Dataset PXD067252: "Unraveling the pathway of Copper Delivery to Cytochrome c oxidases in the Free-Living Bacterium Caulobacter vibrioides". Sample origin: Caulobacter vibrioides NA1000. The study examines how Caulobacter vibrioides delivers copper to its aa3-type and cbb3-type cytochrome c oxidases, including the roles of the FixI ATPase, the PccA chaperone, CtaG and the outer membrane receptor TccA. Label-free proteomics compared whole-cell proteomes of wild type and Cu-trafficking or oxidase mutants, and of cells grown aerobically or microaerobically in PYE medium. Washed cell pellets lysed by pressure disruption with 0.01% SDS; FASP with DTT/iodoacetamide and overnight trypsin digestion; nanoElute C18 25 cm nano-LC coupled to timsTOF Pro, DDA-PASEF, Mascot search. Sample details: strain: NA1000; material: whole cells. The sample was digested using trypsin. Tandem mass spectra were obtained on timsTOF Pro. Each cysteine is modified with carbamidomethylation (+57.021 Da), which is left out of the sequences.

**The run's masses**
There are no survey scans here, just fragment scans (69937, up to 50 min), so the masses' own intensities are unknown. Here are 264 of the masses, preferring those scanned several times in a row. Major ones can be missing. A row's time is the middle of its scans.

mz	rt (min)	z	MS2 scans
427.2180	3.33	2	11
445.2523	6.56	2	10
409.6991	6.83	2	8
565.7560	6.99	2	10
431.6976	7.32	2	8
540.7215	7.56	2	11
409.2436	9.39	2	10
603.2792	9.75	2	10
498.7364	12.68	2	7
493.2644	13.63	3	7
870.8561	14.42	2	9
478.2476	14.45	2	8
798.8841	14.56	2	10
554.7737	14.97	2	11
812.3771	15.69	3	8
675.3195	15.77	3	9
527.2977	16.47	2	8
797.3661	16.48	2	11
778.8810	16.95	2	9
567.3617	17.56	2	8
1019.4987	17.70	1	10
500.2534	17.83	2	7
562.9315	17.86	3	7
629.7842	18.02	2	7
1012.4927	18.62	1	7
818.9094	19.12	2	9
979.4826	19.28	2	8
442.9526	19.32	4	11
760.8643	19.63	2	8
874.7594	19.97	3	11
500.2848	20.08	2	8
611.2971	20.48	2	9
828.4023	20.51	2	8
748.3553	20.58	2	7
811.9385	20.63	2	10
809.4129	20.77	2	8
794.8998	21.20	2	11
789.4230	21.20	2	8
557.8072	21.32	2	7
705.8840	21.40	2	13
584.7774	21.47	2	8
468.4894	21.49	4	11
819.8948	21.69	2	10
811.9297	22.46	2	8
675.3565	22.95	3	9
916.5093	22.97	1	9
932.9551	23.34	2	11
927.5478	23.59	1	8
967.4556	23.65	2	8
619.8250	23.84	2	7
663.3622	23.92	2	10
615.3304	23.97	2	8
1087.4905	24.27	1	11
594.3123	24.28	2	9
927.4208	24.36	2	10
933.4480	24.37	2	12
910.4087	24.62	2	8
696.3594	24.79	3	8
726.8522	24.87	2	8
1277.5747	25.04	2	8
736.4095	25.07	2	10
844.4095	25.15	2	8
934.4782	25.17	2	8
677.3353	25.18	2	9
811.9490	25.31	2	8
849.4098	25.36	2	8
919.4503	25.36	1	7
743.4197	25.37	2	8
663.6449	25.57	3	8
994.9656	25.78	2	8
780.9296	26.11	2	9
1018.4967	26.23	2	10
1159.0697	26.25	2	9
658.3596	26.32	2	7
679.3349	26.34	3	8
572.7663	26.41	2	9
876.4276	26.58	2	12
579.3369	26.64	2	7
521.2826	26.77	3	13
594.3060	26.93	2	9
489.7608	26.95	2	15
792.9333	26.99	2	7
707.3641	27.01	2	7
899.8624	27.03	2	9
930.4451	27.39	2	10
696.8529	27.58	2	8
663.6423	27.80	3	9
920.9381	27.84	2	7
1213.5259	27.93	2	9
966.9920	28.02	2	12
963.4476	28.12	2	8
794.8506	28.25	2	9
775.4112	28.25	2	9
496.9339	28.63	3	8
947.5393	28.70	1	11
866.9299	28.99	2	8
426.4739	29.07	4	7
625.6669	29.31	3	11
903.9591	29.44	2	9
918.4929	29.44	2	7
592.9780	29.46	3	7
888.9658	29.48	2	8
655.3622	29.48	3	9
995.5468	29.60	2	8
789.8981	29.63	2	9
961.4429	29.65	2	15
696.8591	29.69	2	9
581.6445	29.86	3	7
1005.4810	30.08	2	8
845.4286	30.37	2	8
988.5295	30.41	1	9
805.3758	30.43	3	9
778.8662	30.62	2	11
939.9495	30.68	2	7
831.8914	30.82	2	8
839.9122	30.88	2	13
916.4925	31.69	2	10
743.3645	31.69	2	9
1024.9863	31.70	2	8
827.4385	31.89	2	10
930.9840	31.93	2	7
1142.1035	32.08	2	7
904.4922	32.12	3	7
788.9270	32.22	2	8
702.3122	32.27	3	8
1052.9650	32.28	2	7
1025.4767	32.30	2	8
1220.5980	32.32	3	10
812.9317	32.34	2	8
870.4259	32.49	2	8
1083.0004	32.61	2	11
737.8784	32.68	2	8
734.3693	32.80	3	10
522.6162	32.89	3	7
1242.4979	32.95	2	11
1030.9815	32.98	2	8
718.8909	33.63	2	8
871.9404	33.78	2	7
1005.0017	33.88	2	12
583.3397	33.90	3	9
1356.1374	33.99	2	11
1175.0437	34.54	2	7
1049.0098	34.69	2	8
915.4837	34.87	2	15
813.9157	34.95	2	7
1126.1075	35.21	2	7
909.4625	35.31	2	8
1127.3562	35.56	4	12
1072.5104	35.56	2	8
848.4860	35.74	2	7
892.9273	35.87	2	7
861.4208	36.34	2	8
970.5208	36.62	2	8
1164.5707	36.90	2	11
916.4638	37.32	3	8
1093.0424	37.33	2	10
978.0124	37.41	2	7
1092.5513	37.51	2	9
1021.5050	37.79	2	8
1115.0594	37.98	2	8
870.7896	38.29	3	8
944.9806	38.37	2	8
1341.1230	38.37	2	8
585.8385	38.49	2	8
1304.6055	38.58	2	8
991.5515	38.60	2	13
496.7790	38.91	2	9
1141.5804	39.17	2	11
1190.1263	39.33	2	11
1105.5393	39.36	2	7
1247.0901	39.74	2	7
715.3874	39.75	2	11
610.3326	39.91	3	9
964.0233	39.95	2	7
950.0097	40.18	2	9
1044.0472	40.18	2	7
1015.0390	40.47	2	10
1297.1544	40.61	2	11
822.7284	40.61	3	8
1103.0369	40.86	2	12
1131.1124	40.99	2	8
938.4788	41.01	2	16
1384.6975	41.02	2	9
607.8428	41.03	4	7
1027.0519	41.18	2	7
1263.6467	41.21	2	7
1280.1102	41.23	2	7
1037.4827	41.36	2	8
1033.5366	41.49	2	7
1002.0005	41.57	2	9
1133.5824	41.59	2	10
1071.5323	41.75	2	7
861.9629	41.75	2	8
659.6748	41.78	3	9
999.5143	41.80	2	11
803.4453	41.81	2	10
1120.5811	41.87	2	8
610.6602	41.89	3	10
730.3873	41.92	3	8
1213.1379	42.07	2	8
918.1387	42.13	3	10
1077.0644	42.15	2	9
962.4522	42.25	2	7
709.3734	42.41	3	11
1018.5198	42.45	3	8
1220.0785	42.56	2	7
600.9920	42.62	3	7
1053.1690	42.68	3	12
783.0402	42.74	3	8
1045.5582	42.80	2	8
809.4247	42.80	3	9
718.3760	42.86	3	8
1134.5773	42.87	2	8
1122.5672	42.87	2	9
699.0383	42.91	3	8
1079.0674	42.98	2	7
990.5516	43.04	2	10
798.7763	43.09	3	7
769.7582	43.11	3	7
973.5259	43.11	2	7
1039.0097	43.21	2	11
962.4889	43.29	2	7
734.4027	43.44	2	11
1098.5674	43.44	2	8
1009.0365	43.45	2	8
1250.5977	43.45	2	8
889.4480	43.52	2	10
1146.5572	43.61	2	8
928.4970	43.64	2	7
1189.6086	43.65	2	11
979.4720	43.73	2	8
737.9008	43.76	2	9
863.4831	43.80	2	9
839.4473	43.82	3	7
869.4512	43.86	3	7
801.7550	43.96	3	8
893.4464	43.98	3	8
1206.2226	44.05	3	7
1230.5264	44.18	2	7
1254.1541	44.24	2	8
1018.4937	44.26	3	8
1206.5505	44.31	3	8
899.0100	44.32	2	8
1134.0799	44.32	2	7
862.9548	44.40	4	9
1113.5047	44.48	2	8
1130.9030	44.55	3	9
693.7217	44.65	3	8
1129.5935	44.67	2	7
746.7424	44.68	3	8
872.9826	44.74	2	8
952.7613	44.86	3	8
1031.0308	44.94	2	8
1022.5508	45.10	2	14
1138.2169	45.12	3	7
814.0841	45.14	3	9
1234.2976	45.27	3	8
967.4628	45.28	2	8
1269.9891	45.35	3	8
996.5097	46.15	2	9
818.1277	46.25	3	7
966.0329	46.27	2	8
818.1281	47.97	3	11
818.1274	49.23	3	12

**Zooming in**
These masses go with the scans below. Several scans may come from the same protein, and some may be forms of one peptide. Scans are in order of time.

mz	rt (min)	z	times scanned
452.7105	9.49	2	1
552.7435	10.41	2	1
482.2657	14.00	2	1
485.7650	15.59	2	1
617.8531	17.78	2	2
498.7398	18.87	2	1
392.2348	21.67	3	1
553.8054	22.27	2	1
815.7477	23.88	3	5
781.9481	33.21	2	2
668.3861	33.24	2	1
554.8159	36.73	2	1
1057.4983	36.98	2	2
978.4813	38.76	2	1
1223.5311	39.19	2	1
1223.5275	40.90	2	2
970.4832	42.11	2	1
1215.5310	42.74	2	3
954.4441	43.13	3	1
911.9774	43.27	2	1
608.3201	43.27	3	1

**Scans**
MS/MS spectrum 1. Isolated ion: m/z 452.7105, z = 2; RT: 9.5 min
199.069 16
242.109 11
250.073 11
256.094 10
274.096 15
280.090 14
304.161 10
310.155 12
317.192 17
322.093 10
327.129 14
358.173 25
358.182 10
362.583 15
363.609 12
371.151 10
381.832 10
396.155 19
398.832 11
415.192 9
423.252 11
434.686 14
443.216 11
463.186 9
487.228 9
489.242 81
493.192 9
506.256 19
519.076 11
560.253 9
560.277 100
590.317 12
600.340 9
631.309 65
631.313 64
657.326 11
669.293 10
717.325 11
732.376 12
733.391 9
Possible sequences:
* GDTAAGDAAR - 0.99
Peak identities: b3-H2O = 256.09 | y3 = 317.19 | b4-H2O = 327.13 | y8-NH3++ = 358.17 | y4-NH3 = 415.19 | y5 = 489.24 | y6 = 560.28 | y7 = 631.31

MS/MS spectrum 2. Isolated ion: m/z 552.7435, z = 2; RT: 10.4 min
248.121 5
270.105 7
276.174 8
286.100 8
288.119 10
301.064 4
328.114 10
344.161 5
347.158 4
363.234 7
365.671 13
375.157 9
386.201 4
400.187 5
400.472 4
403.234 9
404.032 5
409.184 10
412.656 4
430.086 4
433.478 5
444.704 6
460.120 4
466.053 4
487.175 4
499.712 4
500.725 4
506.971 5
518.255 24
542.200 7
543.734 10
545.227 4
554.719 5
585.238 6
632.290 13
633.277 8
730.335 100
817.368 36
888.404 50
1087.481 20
Possible sequences:
* SEASPDDQGAK - 0.99
Peak identities: b3-H2O = 270.11 | b3 = 288.12 | PDD internal = 328.11 | y7++ = 365.67 | y4-NH3 = 386.20 | y8-H2O++ = 400.19 | y4 = 403.23 | y8++ = 409.18 | y9++ = 444.70 | y5 = 518.26 | precursor-H2O++ = 543.73 | y6 = 633.28 | y7 = 730.34 | y8 = 817.37 | y9 = 888.40

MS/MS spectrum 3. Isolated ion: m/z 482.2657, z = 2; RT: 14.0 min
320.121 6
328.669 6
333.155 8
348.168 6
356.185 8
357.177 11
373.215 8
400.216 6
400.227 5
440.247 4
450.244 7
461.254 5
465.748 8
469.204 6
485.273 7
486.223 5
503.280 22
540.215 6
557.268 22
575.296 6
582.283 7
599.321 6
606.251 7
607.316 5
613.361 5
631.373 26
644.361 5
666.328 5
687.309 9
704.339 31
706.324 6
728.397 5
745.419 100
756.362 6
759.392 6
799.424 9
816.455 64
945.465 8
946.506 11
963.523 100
Possible sequences:
* FANKNELK - 0.99
Peak identities: b3 = 333.16 | NEL internal = 357.18 | y6++ = 373.22 | b7-H2O++ = 400.22 | b4 = 461.25 | y4-H2O = 485.27 | y4 = 503.28 | b5 = 575.30 | y5-H2O = 613.36 | y5 = 631.37 | b6-NH3 = 687.31 | b6 = 704.34 | y6-NH3 = 728.40 | y6 = 745.42 | b7-H2O = 799.42 | y7 = 816.46 | precursor = 963.52

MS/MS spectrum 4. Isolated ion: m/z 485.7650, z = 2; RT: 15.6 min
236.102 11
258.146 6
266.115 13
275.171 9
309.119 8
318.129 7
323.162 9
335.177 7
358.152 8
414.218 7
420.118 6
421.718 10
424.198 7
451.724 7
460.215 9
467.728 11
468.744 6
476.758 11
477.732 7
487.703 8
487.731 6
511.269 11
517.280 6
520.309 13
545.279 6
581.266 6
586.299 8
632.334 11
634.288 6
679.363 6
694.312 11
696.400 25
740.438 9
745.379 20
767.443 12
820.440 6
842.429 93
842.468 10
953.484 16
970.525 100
Possible sequences:
* KPNNGWVR - 0.98
Peak identities: NGW internal = 358.15 | y7++ = 421.72 | precursor-H2O++ = 476.76 | b5 = 511.27 | y4 = 517.28 | y6 = 745.38 | y7 = 842.43 | precursor = 970.53

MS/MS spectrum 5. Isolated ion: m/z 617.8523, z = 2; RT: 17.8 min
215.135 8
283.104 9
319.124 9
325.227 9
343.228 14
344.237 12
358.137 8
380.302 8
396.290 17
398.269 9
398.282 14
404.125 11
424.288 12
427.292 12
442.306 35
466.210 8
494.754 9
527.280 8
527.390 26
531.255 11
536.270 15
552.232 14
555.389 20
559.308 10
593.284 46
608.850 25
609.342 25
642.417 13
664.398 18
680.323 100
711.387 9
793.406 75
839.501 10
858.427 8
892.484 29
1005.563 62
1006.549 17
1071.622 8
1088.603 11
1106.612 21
Possible sequences:
* KTIVLSGGTSSGK - 0.99
Peak identities: b3-H2O = 325.23 | b4-H2O = 424.29 | TIVL internal = 427.29 | b4 = 442.31 | y6 = 536.27 | b5 = 555.39 | y7 = 593.28 | precursor-H2O++ = 608.85 | precursor-NH3++ = 609.34 | b6 = 642.42 | y8 = 680.32 | y9 = 793.41 | b9-H2O = 839.50 | y10 = 892.48 | y11 = 1005.56 | b12 = 1088.60 | y12 = 1106.61

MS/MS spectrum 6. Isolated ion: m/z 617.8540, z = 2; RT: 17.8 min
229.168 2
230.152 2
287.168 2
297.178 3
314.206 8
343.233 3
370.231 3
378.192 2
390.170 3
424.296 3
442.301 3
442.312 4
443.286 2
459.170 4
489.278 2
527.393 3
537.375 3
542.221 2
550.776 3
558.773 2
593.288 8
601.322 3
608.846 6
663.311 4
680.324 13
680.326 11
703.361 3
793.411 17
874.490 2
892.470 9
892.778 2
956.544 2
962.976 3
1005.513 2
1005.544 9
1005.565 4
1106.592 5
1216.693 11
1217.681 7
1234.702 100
The same precursor as scan 5 and at about the same time. The peaks in common include that scan's b4, y7, y8, y9, y10, y11 and y12.
Possible sequences:
* KTIVLSGGTSSGK - 0.99
Peak identities: b2 = 230.15 | TIV internal = 314.21 | b3 = 343.23 | y4 = 378.19 | b4-H2O = 424.30 | b4 = 442.30 | b5-H2O = 537.38 | y7 = 593.29 | precursor-H2O++ = 608.85 | y8 = 680.32 | y9 = 793.41 | y10 = 892.47 | y11 = 1005.57 | y12 = 1106.59 | precursor = 1234.70

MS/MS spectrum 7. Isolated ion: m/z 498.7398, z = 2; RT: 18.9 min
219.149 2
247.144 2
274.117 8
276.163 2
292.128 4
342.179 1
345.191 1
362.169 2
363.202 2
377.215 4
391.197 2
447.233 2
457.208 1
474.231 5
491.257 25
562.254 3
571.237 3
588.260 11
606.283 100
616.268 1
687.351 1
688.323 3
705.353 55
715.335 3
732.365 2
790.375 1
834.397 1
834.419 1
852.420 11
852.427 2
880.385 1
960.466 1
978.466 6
Possible sequences:
* GSFVDNTTR - 0.99
Peak identities: FV-CO internal = 219.15 | FV internal = 247.14 | b3-H2O = 274.12 | y2 = 276.16 | b3 = 292.13 | FVD internal = 362.17 | a4 = 363.20 | y3 = 377.22 | b4 = 391.20 | y4-NH3 = 474.23 | y4 = 491.26 | y5 = 606.28 | y6-NH3 = 688.32 | y6 = 705.35 | y7 = 852.42

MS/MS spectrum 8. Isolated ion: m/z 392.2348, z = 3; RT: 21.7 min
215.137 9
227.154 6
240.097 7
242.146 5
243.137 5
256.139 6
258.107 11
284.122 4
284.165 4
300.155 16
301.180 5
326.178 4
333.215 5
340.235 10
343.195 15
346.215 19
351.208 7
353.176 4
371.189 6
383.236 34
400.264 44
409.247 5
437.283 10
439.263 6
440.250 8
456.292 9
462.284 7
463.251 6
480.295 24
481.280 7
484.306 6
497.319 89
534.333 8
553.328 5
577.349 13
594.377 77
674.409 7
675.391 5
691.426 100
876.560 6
Possible sequences:
* IEGAIPPPPKR - 0.99
Peak identities: a2 = 215.14 | EGA-H2O internal = 240.10 | b2 = 243.14 | EGA internal = 258.11 | b3 = 300.16 | a4 = 343.20 | y6++ = 346.22 | b4-H2O = 353.18 | b4 = 371.19 | y3-NH3 = 383.24 | y3 = 400.26 | y4-NH3 = 480.30 | y4 = 497.32 | y5-NH3 = 577.35 | y5 = 594.38 | y6-NH3 = 674.41 | y6 = 691.43

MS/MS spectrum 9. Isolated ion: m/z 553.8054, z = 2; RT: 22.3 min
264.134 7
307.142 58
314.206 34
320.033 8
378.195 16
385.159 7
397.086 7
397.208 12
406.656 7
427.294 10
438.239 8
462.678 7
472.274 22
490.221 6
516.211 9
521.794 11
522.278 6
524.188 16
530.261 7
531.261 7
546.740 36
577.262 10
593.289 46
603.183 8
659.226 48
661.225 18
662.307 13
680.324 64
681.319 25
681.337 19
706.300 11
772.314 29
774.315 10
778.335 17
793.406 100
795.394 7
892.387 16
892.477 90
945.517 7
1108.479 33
Relative to scan 5, the neutral mass is about 128.09 Da lighter. Recurring here: that scan's y7, y8, y9 and y10. Shifted by that mass: scan 5's b4 to 314.21 (b3 here), b5 to 427.29 (b4 here).
Possible sequences:
* TIVLSGGTSSGK - 0.90
Peak identities: b3 = 314.21 | y4 = 378.20 | y9++ = 397.21 | b4 = 427.29 | y7 = 593.29 | y8-H2O = 662.31 | y8 = 680.32 | y9 = 793.41 | y10 = 892.48

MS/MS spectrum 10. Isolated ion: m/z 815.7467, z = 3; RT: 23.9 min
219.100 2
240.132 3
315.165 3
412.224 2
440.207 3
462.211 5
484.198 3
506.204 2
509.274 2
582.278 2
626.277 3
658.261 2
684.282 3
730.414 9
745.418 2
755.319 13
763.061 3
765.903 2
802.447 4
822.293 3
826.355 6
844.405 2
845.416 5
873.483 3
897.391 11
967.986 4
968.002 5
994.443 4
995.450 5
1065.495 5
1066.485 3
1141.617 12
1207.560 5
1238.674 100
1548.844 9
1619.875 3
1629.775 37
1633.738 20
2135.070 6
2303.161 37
Possible sequences:
* AAPAEADEAAPAAAPPTAAAPAASEKK - 0.99
Peak identities: b3 = 240.13 | TAAA internal = 315.17 | b5 = 440.21 | PPTAAA internal = 509.27 | b7 = 626.28 | y7 = 730.41 | b8 = 755.32 | y17-H2O++ = 765.90 | b9 = 826.36 | b10 = 897.39 | y21++ = 968.00 | b11 = 994.44 | b12 = 1065.50 | y12 = 1141.62 | b14 = 1207.56 | y13 = 1238.67 | y17 = 1548.84 | y18 = 1619.88 | y23 = 2135.07 | y25 = 2303.16

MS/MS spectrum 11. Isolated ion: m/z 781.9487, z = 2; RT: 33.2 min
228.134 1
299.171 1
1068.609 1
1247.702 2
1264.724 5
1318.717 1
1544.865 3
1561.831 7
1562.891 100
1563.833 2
Possible sequences:
* NIAPVWVQQPVRR - 0.90
Peak identities: b2 = 228.13 | b3 = 299.17 | y8 = 1068.61 | y10-NH3 = 1247.70 | y10 = 1264.72 | y11-NH3 = 1318.72 | precursor = 1562.89

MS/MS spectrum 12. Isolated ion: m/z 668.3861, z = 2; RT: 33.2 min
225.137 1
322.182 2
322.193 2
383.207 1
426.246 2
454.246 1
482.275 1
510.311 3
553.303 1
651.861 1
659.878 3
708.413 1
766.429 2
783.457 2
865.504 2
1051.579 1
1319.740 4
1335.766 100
Possible sequences:
* APVWVQQPVRR - 0.60
* something else - 0.40
Peak identities: b4 = 454.25 | y4-NH3 = 510.31 | b5 = 553.30 | precursor-NH3++ = 659.88 | y6-NH3 = 766.43 | y6 = 783.46 | y7-NH3 = 865.50 | y8-NH3 = 1051.58 | precursor = 1335.77

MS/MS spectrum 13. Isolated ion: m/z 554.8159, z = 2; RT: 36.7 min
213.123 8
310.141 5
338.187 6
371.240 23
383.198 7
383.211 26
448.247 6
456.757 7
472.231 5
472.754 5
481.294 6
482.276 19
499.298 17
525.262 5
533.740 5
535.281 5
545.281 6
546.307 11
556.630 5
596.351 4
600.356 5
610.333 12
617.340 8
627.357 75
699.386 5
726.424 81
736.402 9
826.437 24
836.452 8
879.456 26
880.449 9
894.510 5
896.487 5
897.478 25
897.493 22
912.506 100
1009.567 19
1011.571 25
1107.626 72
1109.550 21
Possible sequences:
* PVWVQQPVR - 0.99
Peak identities: y3 = 371.24 | b3 = 383.21 | y7-NH3++ = 448.25 | y7++ = 456.76 | b4 = 482.28 | y4 = 499.30 | precursor-NH3++ = 546.31 | b5 = 610.33 | y5 = 627.36 | y6 = 726.42 | y7 = 912.51 | y8 = 1011.57

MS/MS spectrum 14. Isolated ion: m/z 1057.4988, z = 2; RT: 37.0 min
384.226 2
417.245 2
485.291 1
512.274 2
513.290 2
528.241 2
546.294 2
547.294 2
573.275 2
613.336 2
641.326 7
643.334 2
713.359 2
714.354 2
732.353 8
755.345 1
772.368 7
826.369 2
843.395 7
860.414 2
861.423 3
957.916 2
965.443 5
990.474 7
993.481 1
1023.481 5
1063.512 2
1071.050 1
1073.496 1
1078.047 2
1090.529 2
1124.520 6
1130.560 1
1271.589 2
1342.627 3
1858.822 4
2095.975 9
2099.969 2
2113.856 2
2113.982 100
Possible sequences:
* LAAQGAEMAFTYQGEELER - 0.99
Peak identities: b4 = 384.23 | y3 = 417.25 | b6 = 512.27 | y4 = 546.29 | b7 = 641.33 | y6-H2O = 714.35 | y6 = 732.35 | b8-NH3 = 755.35 | b8 = 772.37 | b9-NH3 = 826.37 | b9 = 843.40 | y7 = 860.41 | y7 M+1 = 861.42 | y17++ = 965.44 | b10 = 990.47 | y8 = 1023.48 | b11-H2O = 1073.50 | y9 = 1124.52 | y10 = 1271.59 | y11 = 1342.63 | y16 = 1858.82 | precursor = 2113.98

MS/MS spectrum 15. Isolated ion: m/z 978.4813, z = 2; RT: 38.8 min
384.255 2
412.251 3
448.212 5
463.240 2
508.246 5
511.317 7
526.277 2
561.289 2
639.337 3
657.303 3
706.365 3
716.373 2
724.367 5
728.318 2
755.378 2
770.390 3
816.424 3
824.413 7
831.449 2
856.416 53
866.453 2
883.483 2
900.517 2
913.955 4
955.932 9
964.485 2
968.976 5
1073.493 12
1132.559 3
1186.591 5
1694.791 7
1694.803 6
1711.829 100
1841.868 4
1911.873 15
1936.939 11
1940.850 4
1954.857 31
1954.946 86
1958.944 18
Possible sequences:
* LMPNGGSLITM[+15.9949]TYLGSER - 0.45
* IMPNGGSLITM[+15.9949]TYLGSER - 0.45
Peak identities (best match): y4 = 448.21 | y5 = 561.29 | b7 = 657.30 | y6-H2O = 706.37 | y6 = 724.37 | b8 = 770.39 | y16++ = 856.42 | b9-NH3 = 866.45 | b9 = 883.48 | y9 = 1073.49 | y10 = 1186.59 | y16-NH3 = 1694.80 | y16 = 1711.83

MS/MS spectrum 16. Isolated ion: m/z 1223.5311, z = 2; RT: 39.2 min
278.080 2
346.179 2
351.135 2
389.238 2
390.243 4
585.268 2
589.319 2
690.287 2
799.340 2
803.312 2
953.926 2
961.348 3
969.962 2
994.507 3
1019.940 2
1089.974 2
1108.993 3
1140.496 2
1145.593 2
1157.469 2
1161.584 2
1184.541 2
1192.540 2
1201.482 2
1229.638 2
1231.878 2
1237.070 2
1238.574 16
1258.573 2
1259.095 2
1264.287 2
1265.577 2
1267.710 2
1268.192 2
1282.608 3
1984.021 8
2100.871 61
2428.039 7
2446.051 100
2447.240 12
Possible sequences:
* TMIPCDVTDDASM[+15.9949]DAAFAEIEK - 0.60
* something else - 0.40
Peak identities: b3 = 346.18 | y3 = 389.24 | y5 = 589.32 | b7-H2O = 799.34 | b11-H2O = 1201.48 | y19 = 2100.87 | precursor = 2446.05

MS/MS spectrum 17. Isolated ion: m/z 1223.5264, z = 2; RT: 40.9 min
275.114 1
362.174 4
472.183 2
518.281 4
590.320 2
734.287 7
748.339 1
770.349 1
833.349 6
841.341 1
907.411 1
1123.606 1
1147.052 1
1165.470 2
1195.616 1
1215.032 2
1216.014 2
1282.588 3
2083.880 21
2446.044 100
Possible sequences:
* TM[+15.9949]IPCDVTDDASMDAAFAEIEK - 0.60
* something else - 0.40
Peak identities: b3 = 362.17 | y4 = 518.28 | b6 = 734.29 | b7 = 833.35 | precursor-NH3++ = 1215.03 | y12 = 1282.59 | precursor = 2446.04

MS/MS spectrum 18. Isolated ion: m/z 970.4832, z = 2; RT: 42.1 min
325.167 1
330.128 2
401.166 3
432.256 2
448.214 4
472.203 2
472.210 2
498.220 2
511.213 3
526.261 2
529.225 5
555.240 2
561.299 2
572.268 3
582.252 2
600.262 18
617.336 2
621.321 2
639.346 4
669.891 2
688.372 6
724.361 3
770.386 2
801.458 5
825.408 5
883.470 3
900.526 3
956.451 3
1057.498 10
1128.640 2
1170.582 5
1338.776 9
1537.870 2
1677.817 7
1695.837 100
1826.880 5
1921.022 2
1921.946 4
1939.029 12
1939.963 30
Possible sequences:
* LMPNGGSLITMTYLGSER - 0.50
* IMPNGGSLITMTYLGSER - 0.50
Peak identities (best match): y4 = 448.21 | PNGGSL internal = 526.26 | y5 = 561.30 | y6 = 724.36 | b8 = 770.39 | y7 = 825.41 | b9 = 883.47 | y8 = 956.45 | y9 = 1057.50 | y10 = 1170.58 | y16-H2O = 1677.82 | y16 = 1695.84 | y17 = 1826.88 | precursor = 1939.96
Likely interfering peptide: AEEAAGAPLDIVIANAGVTR (2+, m/z 969.52): b3 = 330.13 | b4 = 401.17 | y4 = 432.26 | b5 = 472.20 | b6 = 529.23 | b7 = 600.26 | y6 = 617.34 | y7 = 688.37 | y8 = 801.46 | y9 = 900.53 | y11 = 1128.64 | y13 = 1338.78 | y16 = 1537.87

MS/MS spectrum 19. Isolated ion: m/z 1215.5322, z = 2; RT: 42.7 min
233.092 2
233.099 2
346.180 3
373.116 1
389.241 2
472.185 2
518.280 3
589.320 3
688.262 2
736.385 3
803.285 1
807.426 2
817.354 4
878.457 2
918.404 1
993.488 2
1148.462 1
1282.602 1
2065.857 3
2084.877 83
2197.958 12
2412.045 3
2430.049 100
Possible sequences:
* TMIPCDVTDDASMDAAFAEIEK - 0.99
Peak identities: b2 = 233.10 | b3 = 346.18 | PCD internal = 373.12 | y3 = 389.24 | PCDV internal = 472.19 | y4 = 518.28 | y5 = 589.32 | PCDVTD internal = 688.26 | y6 = 736.39 | y7 = 807.43 | b7 = 817.35 | y8 = 878.46 | b8 = 918.40 | y9 = 993.49 | b10 = 1148.46 | y12 = 1282.60 | y19 = 2084.88 | y20 = 2197.96 | precursor = 2430.05

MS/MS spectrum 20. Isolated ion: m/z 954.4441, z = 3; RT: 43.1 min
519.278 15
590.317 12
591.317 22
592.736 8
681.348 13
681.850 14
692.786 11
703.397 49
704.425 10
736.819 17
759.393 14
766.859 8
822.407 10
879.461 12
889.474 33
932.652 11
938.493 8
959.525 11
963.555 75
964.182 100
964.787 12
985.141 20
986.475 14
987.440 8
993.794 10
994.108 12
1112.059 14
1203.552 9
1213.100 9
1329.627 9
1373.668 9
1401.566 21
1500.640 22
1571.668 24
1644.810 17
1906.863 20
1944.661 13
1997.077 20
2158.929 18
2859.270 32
Possible sequences:
* AFSAMKEDTSM[+15.9949]EGVAGCALWLASDLGK - 0.50
* AFSAM[+15.9949]KEDTSMEGVAGCALWLASDLGK - 0.40
Peak identities (best match): y5 = 519.28 | y6 = 590.32 | y13++ = 681.35 | y13++ M+1 = 681.85 | y7 = 703.40 | y15++ = 759.39 | y8 = 889.47 | b13 = 1401.57 | b14 = 1500.64 | b15 = 1571.67 | b20 = 2158.93

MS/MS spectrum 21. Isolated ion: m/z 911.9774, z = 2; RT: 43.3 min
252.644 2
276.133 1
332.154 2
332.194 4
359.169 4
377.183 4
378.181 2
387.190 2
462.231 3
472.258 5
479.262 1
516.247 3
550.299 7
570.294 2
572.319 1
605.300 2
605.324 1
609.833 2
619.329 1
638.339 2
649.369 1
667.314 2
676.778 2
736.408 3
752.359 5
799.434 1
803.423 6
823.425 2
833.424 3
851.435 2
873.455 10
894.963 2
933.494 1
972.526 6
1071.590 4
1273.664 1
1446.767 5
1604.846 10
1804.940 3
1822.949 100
Possible sequences:
* AFGTIDFVVHSVAFANK - 0.99
Peak identities: b3 = 276.13 | y3 = 332.19 | b4-H2O = 359.17 | b4 = 377.18 | GTID internal = 387.19 | y4-NH3 = 462.23 | b5-H2O = 472.26 | y4 = 479.26 | y5 = 550.30 | b6 = 605.30 | y11++ = 609.83 | y6 = 649.37 | y7 = 736.41 | b7 = 752.36 | b8-H2O = 833.42 | b8 = 851.44 | y8 = 873.46 | y9 = 972.53 | y10 = 1071.59 | b12 = 1273.66 | y13 = 1446.77 | y15 = 1604.85 | precursor = 1822.95

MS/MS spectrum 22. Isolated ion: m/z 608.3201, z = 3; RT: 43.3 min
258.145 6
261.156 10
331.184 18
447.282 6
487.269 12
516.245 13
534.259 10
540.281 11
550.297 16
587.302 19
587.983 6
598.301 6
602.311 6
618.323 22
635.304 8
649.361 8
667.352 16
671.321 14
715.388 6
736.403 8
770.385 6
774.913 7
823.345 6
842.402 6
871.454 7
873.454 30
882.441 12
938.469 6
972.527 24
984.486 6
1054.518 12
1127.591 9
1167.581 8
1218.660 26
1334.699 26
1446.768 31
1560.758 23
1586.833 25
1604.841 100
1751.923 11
Same neutral mass as scan 21, at another charge and at about the same time. Shared peaks include scan 21's y5, y6, y7, y8, y9, y13 and y15.
Possible sequences:
* AFGTIDFVVHSVAFANK - 0.99
Peak identities: y2 = 261.16 | y5 = 550.30 | precursor-H2O+++ = 602.31 | y6 = 649.36 | y12++ = 667.35 | y13-NH3++ = 715.39 | y7 = 736.40 | y8 = 873.45 | y9 = 972.53 | y11 = 1218.66 | y13 = 1446.77 | y15-H2O = 1586.83 | y15 = 1604.84 | y16 = 1751.92
Likely interfering peptide: AVSPANMVATTYGDWLK (3+, m/z 608.64): b3 = 258.15 | y5 = 618.32 | b7 = 671.32 | b8 = 770.39 | y9 = 1054.52

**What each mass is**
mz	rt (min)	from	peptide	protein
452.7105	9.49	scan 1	GDTAAGDAAR	Alpha-N-acetylglucosaminidase (A0A0H3C518)
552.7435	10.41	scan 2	SEASPDDQGAK	yciB
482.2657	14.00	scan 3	FANKNELK	fabI
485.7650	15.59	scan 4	KPNNGWVR	yciB
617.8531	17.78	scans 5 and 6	KTIVLSGGTSSGK	Type IV secretory pathway, VirB11 ATPase (A0A0H3C9Y5)
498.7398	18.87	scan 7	GSFVDNTTR	fabI
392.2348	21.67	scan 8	IEGAIPPPPKR	Phosphonates transport system permease protein phnE (A0A0H3C553)
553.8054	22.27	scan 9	TIVLSGGTSSGK	Type IV secretory pathway, VirB11 ATPase (A0A0H3C9Y5)
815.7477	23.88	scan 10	AAPAEADEAAPAAAPPTAAAPAASEKK	Uncharacterized protein (A0A0H3C5I4)
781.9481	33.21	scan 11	NIAPVWVQQPVRR	Phosphonates transport system permease protein phnE (A0A0H3C553)
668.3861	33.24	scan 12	APVWVQQPVRR (uncertain)	Phosphonates transport system permease protein phnE (A0A0H3C553), if the peptide is right
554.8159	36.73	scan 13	PVWVQQPVR	Phosphonates transport system permease protein phnE (A0A0H3C553)
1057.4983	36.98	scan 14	LAAQGAEMAFTYQGEELER	fabI
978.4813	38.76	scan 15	LMPNGGSLITM[+15.9949]TYLGSER (I or L uncertain)	fabI
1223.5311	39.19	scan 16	TMIPCDVTDDASM[+15.9949]DAAFAEIEK (uncertain)	fabI, if the peptide is right
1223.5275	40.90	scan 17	TM[+15.9949]IPCDVTDDASMDAAFAEIEK (uncertain)	fabI, if the peptide is right
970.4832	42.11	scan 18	LMPNGGSLITMTYLGSER (I or L uncertain)	fabI
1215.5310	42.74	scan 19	TMIPCDVTDDASMDAAFAEIEK	fabI
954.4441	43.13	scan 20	AFSAMKEDTSM[+15.9949]EGVAGCALWLASDLGK (site uncertain)	fabI
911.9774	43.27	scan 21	AFGTIDFVVHSVAFANK	fabI
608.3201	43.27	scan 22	AFGTIDFVVHSVAFANK	fabI

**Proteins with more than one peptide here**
- Scans 2 and 4: 2 peptides of Inner membrane-spanning protein YciB (yciB, A0A0H3CE37). These scans cover residues 2-20 of its 206 residues.
- Scans 3, 7, 14, 15, 18, 19, 20, 21 and 22: 7 peptides of Enoyl-[acyl-carrier-protein] reductase [NADH] (fabI, A0A0H3CEH0). These scans cover residues 37-55, 68-119, 143-160 and 221-247 of its 271 residues. Scans 16 and 17 may belong here too.
- Scans 5, 6 and 9: 2 peptides of Type IV secretory pathway, VirB11 ATPase (CCNA_02505, A0A0H3C9Y5). These scans cover residues 159-171 of its 322 residues.
- Scans 8, 11 and 13: 3 peptides of Phosphonates transport system permease protein phnE (CCNA_00368, A0A0H3C553). These scans cover residues 8-18 and 116-128 of its 278 residues. Scan 12 may belong here too.